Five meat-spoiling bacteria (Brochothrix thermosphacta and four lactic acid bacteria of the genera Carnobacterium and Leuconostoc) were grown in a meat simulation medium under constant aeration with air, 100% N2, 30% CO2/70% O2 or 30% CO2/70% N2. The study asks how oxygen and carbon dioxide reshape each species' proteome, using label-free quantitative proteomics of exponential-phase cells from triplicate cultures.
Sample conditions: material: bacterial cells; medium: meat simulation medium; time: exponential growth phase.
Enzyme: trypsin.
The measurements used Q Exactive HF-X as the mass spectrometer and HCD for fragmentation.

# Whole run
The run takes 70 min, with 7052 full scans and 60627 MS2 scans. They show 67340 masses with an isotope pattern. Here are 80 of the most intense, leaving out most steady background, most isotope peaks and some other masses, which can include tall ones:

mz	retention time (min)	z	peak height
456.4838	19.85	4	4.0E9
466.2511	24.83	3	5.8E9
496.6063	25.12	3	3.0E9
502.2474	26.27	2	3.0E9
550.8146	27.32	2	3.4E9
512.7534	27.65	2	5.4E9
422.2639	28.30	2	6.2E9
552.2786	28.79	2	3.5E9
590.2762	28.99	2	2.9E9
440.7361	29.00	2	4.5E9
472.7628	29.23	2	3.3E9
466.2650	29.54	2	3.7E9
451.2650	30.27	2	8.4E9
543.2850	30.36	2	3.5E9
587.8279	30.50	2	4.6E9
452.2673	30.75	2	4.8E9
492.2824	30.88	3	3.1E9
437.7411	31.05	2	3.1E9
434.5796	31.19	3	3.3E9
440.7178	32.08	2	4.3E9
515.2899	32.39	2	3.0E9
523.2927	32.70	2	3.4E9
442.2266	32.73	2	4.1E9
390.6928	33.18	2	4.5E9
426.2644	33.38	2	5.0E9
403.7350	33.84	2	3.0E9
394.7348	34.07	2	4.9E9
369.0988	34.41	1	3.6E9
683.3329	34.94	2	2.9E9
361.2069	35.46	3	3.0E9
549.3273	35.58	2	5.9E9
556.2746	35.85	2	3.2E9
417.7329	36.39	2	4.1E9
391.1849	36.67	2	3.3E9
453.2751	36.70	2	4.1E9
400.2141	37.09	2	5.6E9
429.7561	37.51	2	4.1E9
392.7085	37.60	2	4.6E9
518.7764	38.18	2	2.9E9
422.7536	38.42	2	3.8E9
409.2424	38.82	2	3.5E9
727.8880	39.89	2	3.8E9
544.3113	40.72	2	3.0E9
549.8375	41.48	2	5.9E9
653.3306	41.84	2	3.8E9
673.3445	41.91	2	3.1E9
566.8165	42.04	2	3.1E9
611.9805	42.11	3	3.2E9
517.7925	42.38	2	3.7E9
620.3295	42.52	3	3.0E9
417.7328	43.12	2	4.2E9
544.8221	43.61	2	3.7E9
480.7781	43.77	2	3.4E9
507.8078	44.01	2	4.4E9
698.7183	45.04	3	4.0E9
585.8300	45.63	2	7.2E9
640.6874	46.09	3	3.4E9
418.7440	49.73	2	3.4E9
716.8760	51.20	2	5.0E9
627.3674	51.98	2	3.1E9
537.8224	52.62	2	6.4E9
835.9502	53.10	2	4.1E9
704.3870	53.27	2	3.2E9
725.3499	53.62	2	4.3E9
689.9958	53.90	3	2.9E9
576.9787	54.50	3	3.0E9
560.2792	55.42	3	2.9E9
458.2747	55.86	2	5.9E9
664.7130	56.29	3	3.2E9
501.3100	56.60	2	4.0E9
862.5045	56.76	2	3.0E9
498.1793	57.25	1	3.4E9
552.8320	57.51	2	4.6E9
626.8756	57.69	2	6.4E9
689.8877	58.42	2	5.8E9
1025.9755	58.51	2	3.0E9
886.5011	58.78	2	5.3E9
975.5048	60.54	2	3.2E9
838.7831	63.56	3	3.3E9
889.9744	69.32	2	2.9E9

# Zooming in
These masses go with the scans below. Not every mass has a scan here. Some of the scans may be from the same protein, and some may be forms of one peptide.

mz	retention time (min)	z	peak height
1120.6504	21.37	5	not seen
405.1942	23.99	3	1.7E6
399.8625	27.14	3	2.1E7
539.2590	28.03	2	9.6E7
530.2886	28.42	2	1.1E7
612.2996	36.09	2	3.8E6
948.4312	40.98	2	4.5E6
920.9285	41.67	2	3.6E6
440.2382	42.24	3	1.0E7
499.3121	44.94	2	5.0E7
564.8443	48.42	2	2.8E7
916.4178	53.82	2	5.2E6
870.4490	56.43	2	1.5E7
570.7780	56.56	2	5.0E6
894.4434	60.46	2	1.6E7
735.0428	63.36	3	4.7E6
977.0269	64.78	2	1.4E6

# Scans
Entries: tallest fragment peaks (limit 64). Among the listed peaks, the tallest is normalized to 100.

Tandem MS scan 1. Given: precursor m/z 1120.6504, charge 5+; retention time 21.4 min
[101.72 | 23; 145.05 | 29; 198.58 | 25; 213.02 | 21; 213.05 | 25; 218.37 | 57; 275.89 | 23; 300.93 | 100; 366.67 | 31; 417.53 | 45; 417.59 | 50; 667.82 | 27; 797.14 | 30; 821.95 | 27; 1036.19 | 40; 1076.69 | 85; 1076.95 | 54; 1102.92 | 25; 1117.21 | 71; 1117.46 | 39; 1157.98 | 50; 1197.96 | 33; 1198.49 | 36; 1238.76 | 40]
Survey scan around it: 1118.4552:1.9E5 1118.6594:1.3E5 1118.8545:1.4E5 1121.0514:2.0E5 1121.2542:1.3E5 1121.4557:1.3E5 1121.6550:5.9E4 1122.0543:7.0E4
Fragment matches: none
ID: no confident match

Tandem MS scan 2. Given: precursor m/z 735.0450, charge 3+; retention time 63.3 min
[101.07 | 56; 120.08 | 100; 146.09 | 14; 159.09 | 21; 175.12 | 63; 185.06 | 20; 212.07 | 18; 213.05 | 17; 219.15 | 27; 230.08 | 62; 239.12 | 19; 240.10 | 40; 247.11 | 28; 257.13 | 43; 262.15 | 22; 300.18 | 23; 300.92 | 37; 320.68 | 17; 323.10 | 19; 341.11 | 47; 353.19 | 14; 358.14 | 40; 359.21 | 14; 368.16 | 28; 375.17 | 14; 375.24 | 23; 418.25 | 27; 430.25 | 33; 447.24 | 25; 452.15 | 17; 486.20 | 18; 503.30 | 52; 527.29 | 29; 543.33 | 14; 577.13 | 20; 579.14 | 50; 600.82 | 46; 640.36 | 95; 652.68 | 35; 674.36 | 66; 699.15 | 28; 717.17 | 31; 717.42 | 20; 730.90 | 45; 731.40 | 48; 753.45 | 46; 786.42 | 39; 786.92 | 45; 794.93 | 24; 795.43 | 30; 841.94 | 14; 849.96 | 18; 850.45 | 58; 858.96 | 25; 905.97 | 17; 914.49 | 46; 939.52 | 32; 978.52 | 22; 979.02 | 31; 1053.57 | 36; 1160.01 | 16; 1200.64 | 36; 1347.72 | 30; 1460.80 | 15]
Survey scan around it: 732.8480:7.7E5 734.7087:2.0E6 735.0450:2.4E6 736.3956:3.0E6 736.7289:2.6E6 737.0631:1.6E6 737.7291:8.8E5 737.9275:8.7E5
Fragment matches:
175.12,y1
262.15,y2
375.24,y3
503.30,y4
640.36,y5
320.68,y5 2+
753.45,y6
939.52,y7
1053.57,y8
527.29,y8 2+
1200.64,y9
600.82,y9 2+
1347.72,y10
674.36,y10 2+
1460.80,y11
730.90,y11 2+
794.93,y12 2+
858.96,y13 2+
230.08,b2
358.14,b3
486.20,b4
786.42,y12-NH3 2+
849.96,y13-H2O 2+
850.45,y13-NH3 2+
914.49,y14-NH3 2+
212.07,b2-H2O
213.05,b2-NH3
341.11,b3-NH3
257.13,int(QQ)
300.18,int(WL)
101.07,Q immonium
120.08,F immonium
159.09,W immonium
731.40,y11 2+ 13C
786.92,y12-NH3 2+ 13C
795.43,y12 2+ 13C
ID: DNQQQQLFFNWLHQLSR isolated at M+1
Certainty: near certain
Alternatives: none in contention

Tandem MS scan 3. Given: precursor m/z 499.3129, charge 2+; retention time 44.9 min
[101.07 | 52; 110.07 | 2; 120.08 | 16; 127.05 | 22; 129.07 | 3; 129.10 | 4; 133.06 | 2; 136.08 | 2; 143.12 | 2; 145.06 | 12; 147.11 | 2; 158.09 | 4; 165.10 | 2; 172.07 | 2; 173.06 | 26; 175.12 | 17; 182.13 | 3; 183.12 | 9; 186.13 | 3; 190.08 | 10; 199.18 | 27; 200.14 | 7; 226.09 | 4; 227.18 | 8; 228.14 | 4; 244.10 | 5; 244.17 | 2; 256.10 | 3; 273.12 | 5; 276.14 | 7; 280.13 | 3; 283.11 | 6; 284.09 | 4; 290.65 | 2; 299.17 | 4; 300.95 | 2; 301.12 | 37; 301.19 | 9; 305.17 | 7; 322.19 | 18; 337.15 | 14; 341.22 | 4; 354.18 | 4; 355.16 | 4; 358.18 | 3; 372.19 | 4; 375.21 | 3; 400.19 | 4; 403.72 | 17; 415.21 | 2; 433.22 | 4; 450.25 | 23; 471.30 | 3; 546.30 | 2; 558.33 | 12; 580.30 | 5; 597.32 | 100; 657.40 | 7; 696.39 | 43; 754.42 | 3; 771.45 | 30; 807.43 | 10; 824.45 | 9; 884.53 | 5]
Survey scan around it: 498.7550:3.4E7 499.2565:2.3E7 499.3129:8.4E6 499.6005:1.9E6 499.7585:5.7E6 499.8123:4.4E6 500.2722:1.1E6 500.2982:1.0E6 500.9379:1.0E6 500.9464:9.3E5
Fragment matches:
147.11,y1
244.17,y2
301.19,y3
471.30,y5
558.33,y6
657.40,y7
771.45,y8
884.53,y9
227.18,b2
341.22,b3
129.10,y1-H2O
754.42,y8-NH3
199.18,a2
ID: LLNVSGIGPK
Certainty: near certain
Alternatives: none in contention
Probably co-isolated: GDQVFQFR, charge 2, m/z 498.75; its peaks: b2 173.06, y1 175.12, b3 301.12, y2 322.19, b4 400.19, y3 450.25, y4 597.32, y5 696.39, y6 824.45

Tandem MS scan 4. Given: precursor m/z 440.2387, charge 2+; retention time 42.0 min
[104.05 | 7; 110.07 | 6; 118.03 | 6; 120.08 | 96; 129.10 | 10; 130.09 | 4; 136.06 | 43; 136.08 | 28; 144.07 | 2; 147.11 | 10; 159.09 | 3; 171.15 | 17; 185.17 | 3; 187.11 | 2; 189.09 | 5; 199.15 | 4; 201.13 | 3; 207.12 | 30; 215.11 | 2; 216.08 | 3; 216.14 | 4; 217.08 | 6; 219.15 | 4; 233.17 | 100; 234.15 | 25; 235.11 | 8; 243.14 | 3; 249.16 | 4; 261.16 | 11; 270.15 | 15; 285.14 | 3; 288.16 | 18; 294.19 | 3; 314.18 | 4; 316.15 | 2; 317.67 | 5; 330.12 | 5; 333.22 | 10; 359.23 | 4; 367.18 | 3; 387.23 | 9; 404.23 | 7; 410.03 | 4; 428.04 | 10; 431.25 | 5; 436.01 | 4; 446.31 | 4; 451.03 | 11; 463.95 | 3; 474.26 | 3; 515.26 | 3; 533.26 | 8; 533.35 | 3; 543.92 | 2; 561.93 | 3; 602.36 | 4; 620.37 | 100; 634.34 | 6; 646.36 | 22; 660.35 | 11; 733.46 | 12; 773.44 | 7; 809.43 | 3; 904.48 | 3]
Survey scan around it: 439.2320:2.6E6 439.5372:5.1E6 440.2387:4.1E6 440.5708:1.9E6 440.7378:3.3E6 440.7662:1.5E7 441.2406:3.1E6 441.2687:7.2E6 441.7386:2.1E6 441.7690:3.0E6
Fragment matches: none
ID: not identified

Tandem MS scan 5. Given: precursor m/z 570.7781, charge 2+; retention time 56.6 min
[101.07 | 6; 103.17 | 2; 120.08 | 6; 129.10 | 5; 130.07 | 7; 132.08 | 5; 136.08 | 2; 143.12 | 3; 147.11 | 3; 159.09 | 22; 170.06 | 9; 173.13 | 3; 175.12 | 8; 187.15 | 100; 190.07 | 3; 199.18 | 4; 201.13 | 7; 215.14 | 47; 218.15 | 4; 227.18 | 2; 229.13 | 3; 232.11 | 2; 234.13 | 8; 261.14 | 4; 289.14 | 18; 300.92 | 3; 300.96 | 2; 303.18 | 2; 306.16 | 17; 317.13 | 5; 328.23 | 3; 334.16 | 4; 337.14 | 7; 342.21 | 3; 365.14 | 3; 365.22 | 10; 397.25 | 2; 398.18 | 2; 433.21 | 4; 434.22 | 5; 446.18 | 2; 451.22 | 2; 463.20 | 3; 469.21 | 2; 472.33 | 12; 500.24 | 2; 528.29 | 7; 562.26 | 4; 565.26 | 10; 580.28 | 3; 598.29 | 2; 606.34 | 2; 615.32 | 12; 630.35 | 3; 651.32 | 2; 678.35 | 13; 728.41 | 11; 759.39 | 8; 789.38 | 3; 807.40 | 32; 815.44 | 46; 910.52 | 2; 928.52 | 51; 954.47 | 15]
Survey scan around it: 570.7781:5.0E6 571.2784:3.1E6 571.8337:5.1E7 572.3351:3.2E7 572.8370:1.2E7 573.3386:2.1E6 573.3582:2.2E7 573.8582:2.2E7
Fragment matches:
175.12,y1
303.18,y2
434.22,y3
565.26,y4
678.35,y5
807.40,y6
954.47,y7
334.16,b2
463.20,b3
789.38,y6-H2O
306.16,a2
562.26,precursor-NH3 2+
101.07,Q immonium
120.08,F immonium
159.09,W immonium
ID: WFELMMQR
Certainty: near certain
Alternatives: none in contention

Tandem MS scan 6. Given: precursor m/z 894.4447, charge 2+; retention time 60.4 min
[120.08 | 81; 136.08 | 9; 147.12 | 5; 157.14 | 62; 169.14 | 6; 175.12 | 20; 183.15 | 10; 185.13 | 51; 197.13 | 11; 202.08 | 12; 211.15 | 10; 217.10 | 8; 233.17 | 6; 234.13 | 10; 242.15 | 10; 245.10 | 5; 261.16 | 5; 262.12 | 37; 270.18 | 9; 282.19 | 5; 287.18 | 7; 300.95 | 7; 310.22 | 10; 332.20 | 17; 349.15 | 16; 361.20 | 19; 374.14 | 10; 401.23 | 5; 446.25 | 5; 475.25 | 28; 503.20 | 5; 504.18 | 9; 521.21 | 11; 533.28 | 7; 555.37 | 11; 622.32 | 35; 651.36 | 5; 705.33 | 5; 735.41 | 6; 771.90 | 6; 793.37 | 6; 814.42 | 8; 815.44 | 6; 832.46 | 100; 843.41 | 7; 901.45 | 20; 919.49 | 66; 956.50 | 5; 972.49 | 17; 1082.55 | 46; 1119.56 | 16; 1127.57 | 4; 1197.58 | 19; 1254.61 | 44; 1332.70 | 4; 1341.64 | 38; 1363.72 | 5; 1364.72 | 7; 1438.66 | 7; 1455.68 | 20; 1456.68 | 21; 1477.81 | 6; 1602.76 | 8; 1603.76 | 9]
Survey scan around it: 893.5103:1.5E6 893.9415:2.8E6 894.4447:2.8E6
Fragment matches: none
ID: no reliable match

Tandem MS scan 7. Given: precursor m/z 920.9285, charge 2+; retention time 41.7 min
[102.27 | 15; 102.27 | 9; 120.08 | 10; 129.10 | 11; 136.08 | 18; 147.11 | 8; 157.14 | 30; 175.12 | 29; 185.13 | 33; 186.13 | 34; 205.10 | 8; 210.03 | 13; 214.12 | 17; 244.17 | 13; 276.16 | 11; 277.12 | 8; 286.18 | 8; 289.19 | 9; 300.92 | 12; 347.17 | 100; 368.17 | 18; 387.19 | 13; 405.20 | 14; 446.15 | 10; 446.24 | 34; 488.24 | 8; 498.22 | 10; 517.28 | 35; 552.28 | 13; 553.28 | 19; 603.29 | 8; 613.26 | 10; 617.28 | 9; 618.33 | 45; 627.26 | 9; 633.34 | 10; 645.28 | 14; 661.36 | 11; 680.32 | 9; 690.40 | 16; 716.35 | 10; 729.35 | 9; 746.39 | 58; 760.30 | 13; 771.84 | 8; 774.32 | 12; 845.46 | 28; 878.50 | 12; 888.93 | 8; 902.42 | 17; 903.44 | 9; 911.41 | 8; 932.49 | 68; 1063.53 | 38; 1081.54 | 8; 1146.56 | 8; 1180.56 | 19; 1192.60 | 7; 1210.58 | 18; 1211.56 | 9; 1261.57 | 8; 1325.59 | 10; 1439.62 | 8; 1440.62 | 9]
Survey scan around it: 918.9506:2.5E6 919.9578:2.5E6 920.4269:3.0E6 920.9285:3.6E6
Fragment matches: none
ID: no reliable match

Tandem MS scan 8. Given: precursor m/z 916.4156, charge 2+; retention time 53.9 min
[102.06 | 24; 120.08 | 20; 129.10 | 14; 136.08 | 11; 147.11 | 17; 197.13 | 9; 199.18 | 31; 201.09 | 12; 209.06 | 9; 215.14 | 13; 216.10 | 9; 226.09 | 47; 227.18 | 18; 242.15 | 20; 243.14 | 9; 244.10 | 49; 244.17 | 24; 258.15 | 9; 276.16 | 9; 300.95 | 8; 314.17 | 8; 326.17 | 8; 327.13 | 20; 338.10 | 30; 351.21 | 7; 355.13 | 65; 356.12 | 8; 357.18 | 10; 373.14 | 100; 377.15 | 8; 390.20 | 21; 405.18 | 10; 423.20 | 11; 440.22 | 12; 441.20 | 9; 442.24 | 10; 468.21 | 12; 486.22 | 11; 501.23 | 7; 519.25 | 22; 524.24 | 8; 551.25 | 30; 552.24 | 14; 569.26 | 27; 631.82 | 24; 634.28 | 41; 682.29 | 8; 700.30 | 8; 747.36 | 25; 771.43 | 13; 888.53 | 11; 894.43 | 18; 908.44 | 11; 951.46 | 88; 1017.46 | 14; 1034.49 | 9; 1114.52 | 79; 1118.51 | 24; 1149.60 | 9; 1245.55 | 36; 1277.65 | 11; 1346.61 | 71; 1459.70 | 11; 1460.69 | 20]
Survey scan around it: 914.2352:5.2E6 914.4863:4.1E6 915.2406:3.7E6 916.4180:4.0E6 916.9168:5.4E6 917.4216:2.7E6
Fragment matches:
147.11,y1
276.16,y2
390.20,y3
519.25,y4
634.28,y5
747.36,y6
894.43,y7
951.46,y8
1114.52,y9
1245.55,y10
1346.61,y11
1459.70,y12
244.10,b2
373.14,b3
486.22,b4
129.10,y1-H2O
258.15,y2-H2O
501.23,y4-H2O
226.09,b2-H2O
355.13,b3-H2O
356.12,b3-NH3
468.21,b4-H2O
569.26,b5-H2O
700.30,b6-H2O
102.06,a1
216.10,a2
197.13,int(IT-H2O)
215.14,int(IT)
243.14,int(EI)
357.18,int(NEI)
120.08,F immonium
136.08,Y immonium
ID: ENEITMYGFIDENEK
Certainty: near certain
Alternatives: none in contention

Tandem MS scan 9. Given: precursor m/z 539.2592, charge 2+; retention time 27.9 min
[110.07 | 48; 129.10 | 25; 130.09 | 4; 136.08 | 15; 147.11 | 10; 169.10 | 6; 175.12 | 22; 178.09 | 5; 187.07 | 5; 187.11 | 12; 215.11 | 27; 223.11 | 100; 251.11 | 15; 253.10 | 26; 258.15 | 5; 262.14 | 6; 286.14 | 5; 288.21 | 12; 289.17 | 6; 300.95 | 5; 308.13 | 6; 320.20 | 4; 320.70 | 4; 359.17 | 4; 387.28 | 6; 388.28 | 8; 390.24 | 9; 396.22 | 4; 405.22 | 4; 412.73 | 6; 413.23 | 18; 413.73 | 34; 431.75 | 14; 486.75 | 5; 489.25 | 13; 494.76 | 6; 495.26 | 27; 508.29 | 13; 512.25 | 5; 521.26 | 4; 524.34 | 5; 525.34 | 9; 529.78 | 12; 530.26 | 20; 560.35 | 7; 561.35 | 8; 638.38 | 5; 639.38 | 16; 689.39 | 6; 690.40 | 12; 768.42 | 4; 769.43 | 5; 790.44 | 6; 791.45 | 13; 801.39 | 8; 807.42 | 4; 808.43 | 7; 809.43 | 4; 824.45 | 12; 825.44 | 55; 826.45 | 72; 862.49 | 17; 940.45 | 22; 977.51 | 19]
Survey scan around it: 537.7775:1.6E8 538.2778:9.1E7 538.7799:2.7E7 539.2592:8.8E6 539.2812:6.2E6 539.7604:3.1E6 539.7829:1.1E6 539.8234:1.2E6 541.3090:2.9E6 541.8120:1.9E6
Fragment matches:
175.12,y1
288.21,y2
508.29,y4
940.45,y8
253.10,b2
110.07,H immonium
136.08,Y immonium
ID: HDTTDGYIR
Certainty: near certain
Alternatives: none in contention
Probably co-isolated: SYGENHVLR, charge 2, m/z 537.78; its peaks: b2 251.11, b3 308.13, y3 387.28, y4 524.34, y7 824.45

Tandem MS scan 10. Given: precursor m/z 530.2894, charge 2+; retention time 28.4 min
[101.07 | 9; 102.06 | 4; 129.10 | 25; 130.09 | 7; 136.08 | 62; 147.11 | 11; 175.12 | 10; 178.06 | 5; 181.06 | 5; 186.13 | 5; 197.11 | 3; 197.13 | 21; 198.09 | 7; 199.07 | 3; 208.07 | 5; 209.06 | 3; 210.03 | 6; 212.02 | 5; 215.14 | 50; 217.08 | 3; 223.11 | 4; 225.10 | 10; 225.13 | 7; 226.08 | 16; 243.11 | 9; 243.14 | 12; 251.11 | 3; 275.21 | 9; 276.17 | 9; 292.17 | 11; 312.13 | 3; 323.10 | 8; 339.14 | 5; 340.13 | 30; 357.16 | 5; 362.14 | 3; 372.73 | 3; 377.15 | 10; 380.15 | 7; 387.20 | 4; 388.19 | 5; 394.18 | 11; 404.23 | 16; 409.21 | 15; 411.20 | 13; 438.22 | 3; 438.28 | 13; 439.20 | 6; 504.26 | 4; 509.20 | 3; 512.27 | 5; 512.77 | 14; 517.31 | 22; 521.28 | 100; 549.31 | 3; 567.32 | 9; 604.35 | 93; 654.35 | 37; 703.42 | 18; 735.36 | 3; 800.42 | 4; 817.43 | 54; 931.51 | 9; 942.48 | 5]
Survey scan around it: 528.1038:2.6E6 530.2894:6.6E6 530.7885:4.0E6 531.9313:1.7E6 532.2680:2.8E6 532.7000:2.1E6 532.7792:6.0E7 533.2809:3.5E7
Fragment matches:
175.12,y1
276.17,y2
404.23,y3
517.31,y4
604.35,y5
703.42,y6
931.51,y8
243.11,b2
357.16,b3
387.20,y3-NH3
225.10,b2-H2O
226.08,b2-NH3
339.14,b3-H2O
340.13,b3-NH3
438.22,b4-H2O
439.20,b4-NH3
101.07,a1
521.28,precursor-H2O 2+
ID: QNNVSLQTR
Certainty: near certain
Alternatives: none in contention

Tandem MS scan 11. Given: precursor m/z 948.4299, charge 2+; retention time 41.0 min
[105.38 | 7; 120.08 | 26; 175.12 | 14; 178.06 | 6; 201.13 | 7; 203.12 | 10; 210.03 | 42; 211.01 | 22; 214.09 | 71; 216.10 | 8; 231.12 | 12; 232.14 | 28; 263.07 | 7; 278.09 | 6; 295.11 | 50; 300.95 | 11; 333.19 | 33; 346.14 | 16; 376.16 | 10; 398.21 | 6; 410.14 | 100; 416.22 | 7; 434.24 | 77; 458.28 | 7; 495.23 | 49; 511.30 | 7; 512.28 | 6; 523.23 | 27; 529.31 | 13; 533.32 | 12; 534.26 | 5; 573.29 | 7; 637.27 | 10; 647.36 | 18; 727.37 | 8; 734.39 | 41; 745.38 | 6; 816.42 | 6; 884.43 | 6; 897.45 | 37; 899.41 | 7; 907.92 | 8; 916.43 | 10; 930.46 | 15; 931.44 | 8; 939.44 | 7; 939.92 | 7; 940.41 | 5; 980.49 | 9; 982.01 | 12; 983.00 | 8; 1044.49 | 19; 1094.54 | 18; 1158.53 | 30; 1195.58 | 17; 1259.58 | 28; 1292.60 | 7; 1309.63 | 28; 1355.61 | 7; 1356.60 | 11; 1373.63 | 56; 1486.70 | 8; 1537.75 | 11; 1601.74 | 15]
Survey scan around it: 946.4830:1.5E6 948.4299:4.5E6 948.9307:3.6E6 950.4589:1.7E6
Fragment matches:
175.12,y1
232.14,y2
333.19,y3
434.24,y4
647.36,y6
734.39,y7
897.45,y8
1044.49,y9
1158.53,y10
1259.58,y11
1373.63,y12
1601.74,y14
295.11,b2
410.14,b3
523.23,b4
637.27,b5
980.49,y9-CH4SO
1094.54,y10-CH4SO
1195.58,y11-CH4SO
1309.63,y12-CH4SO
1355.61,y12-H2O
1356.60,y12-NH3
1537.75,y14-CH4SO
231.12,b2-CH4SO
346.14,b3-CH4SO
495.23,a4
916.43,precursor-CH4SO 2+
939.92,precursor-NH3 2+
201.13,int(VT)
216.10,int(NT)
263.07,int(M(+15.99)D)
376.16,int(M(+15.99)DI)
416.22,int(NVTT)
120.08,F immonium
ID: FM(+15.99)DINTNM(+15.99)YSNVTTGR
Certainty: near certain
Alternatives: none in contention

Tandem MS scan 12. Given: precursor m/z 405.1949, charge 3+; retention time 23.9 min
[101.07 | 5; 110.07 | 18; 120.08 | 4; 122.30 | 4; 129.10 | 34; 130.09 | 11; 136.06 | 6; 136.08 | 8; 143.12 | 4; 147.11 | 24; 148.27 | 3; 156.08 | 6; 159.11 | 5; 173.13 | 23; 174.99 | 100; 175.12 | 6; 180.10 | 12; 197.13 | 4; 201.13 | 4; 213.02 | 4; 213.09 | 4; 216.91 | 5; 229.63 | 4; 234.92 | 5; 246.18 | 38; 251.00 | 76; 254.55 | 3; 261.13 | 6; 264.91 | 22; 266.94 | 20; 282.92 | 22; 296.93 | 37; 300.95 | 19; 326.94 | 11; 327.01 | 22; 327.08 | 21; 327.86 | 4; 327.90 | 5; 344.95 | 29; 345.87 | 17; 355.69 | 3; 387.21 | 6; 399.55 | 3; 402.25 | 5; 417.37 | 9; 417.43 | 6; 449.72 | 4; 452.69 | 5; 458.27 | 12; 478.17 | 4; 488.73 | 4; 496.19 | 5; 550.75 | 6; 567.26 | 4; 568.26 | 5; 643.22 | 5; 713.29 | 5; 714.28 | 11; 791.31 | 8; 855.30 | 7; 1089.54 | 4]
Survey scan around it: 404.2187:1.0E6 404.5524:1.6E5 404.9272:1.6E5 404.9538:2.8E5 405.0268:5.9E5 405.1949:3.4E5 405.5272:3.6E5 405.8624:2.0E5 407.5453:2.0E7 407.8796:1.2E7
Fragment matches:
147.11,y1
246.18,y2
458.27,y4
229.63,y4 2+
550.75,y9 2+
261.13,b2
129.10,y1-H2O
130.09,y1-NH3
197.13,b2-CH4SO
110.07,H immonium
ID: IM(+15.99)ENDHPDVK
Certainty: near certain
Alternatives: none in contention

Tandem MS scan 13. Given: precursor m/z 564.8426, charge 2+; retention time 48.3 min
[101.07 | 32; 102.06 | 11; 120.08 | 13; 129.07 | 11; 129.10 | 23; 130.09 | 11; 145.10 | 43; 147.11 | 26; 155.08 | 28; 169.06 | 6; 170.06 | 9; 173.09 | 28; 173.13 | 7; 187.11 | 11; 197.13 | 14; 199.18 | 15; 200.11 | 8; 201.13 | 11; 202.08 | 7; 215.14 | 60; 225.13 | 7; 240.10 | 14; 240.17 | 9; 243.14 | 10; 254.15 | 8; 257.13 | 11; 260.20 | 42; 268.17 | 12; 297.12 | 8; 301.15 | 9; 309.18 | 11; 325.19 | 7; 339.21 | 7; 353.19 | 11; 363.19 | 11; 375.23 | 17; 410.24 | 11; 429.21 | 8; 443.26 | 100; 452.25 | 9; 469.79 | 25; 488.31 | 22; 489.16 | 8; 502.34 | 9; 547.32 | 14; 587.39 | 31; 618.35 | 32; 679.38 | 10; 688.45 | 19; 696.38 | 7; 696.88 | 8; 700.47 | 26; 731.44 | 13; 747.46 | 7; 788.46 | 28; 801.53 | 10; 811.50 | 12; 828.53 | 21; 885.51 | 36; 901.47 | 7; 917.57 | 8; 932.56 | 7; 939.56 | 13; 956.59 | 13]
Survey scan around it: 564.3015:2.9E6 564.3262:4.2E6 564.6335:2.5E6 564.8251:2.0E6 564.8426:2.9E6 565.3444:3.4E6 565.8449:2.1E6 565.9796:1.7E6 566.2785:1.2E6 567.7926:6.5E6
Fragment matches:
147.11,y1
260.20,y2
375.23,y3
488.31,y4
587.39,y5
700.47,y6
828.53,y7
956.59,y8
173.09,b2
301.15,b3
429.21,b4
129.10,y1-H2O
130.09,y1-NH3
811.50,y7-NH3
939.56,y8-NH3
469.79,y8-H2O 2+
155.08,b2-H2O
145.10,a2
101.07,Q immonium
ID: TAQQIVLDLK
Certainty: near certain
Alternatives: none in contention
Probably co-isolated: ELPGIAAISEK, charge 2, m/z 564.33; its peaks: b2 243.14, y3 363.19, y5 547.32, y6 618.35, y7 731.44, y8 788.46, y9 885.51

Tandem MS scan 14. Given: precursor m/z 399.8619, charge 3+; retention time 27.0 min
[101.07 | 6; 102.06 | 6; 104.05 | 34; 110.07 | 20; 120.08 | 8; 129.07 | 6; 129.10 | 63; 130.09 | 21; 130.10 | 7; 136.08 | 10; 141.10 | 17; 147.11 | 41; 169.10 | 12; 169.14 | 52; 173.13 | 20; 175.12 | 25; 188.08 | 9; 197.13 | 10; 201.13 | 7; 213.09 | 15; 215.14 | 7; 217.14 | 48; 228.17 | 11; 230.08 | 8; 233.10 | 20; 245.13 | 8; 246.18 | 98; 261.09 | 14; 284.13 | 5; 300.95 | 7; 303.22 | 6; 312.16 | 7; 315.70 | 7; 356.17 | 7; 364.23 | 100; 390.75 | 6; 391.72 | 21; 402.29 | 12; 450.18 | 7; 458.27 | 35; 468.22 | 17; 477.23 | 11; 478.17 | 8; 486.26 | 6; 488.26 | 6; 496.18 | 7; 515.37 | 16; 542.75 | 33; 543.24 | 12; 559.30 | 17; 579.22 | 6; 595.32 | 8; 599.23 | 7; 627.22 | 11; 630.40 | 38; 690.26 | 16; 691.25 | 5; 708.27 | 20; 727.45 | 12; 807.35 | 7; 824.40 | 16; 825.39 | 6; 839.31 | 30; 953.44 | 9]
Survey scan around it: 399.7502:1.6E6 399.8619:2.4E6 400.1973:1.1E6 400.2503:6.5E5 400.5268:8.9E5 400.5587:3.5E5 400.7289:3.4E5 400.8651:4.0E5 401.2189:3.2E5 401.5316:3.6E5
Relative to scan 12, this peptide measures about 16.00 Da lighter. Shared peaks include that scan's y1, y2 and y4. Moved by the same mass, divided by the ion's charge: that scan's b2 to 245.13, y9 2+ to 542.75.
Fragment matches:
147.11,y1
246.18,y2
458.27,y4
595.32,y5
824.40,y7
953.44,y8
477.23,y8 2+
542.75,y9 2+
245.13,b2
129.10,y1-H2O
130.09,y1-NH3
228.17,y2-H2O
468.22,y8-H2O 2+
356.17,b3-H2O
217.14,a2
312.16,int(PDV)
496.18,int(ENDH)
102.06,E immonium
104.05,M immonium
110.07,H immonium
ID: IMENDHPDVK
Certainty: near certain
Alternatives: none in contention

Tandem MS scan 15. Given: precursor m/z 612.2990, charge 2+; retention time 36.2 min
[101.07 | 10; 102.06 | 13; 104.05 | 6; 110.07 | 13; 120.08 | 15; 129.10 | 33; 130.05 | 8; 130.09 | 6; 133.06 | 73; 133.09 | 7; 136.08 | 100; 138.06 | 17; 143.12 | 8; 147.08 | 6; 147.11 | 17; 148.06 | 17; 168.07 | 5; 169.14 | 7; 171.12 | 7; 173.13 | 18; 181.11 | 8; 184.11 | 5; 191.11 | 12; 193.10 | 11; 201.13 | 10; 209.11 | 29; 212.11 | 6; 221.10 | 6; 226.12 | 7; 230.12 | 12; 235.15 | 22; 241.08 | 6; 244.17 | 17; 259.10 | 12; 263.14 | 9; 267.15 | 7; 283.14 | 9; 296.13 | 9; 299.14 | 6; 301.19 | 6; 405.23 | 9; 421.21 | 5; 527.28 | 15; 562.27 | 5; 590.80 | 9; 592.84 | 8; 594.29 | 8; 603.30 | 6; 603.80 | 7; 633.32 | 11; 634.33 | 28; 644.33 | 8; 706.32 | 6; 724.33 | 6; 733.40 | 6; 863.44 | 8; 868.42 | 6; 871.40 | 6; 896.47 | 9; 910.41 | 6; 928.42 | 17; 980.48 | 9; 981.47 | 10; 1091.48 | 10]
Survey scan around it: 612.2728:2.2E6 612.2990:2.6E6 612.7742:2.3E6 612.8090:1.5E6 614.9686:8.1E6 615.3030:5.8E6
Fragment matches: none
ID: unassigned

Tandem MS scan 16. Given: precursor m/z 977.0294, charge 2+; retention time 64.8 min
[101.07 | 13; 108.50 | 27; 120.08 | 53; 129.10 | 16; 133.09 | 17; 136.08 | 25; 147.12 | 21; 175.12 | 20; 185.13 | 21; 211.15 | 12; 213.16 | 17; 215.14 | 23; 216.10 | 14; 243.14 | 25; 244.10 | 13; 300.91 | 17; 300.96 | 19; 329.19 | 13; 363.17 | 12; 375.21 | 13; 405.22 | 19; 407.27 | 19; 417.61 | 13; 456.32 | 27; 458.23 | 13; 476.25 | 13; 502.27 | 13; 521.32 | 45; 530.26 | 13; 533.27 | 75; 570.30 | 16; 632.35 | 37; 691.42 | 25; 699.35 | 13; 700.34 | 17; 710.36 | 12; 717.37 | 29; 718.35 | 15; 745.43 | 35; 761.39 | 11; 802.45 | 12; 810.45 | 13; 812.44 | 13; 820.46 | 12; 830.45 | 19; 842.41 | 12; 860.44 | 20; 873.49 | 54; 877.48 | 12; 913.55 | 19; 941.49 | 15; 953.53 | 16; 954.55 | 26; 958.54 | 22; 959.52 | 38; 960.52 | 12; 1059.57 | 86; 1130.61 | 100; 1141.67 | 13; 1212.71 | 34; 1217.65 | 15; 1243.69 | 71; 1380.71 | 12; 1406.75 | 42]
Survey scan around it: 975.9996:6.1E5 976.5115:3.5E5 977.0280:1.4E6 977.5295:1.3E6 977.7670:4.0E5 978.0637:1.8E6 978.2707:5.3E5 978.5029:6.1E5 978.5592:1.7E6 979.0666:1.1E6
Fragment matches:
175.12,y1
405.22,y3
476.25,y4
533.27,y5
632.35,y6
745.43,y7
873.49,y8
1059.57,y9
1130.61,y10
1243.69,y11
1406.75,y12
185.13,b2
710.36,b6
213.16,int(IV)
216.10,int(SQ)
329.19,int(VGAT)
363.17,int(FSQ)
101.07,Q immonium
120.08,F immonium
136.08,Y immonium
ID: LAFSQYLAWQIVGATER
Certainty: near certain
Alternatives: none in contention

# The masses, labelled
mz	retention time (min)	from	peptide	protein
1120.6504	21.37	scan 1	unknown	-
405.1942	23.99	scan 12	IM(+15.99)ENDHPDVK	DNA polymerase III subunit delta (A0AB35G1U0)
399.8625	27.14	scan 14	IMENDHPDVK	DNA polymerase III subunit delta (A0AB35G1U0)
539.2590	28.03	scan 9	HDTTDGYIR	ruvA
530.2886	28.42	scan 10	QNNVSLQTR	DNA polymerase III subunit delta (A0AB35G1U0)
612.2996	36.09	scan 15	unknown	-
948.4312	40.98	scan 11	FM(+15.99)DINTNM(+15.99)YSNVTTGR	pyrG
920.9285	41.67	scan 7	unknown	-
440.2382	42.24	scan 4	unknown	-
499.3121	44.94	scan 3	LLNVSGIGPK	ruvA
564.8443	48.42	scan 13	TAQQIVLDLK	ruvA
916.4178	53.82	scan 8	ENEITMYGFIDENEK	ruvA
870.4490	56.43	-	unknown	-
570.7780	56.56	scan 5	WFELMMQR	DNA polymerase III subunit delta (A0AB35G1U0)
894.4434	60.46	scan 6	unknown	-
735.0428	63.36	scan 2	DNQQQQLFFNWLHQLSR isolated at M+1	DNA polymerase III subunit delta (A0AB35G1U0)
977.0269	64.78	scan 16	LAFSQYLAWQIVGATER	DNA polymerase III subunit delta (A0AB35G1U0)

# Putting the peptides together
- Scans 2, 5, 10, 12, 14 and 16: 5 peptides of DNA polymerase III subunit delta (KII88_08775, A0AB35G1U0). These scans cover residues 44-60, 65-74, 195-202, 220-236 and 285-293 of its 307 residues.
- Scans 3, 8, 9 and 13: 4 peptides of Holliday junction branch migration complex subunit RuvA (ruvA, A0AB35FY46). These scans cover residues 53-67, 73-82, 118-127 and 180-188 of its 196 residues.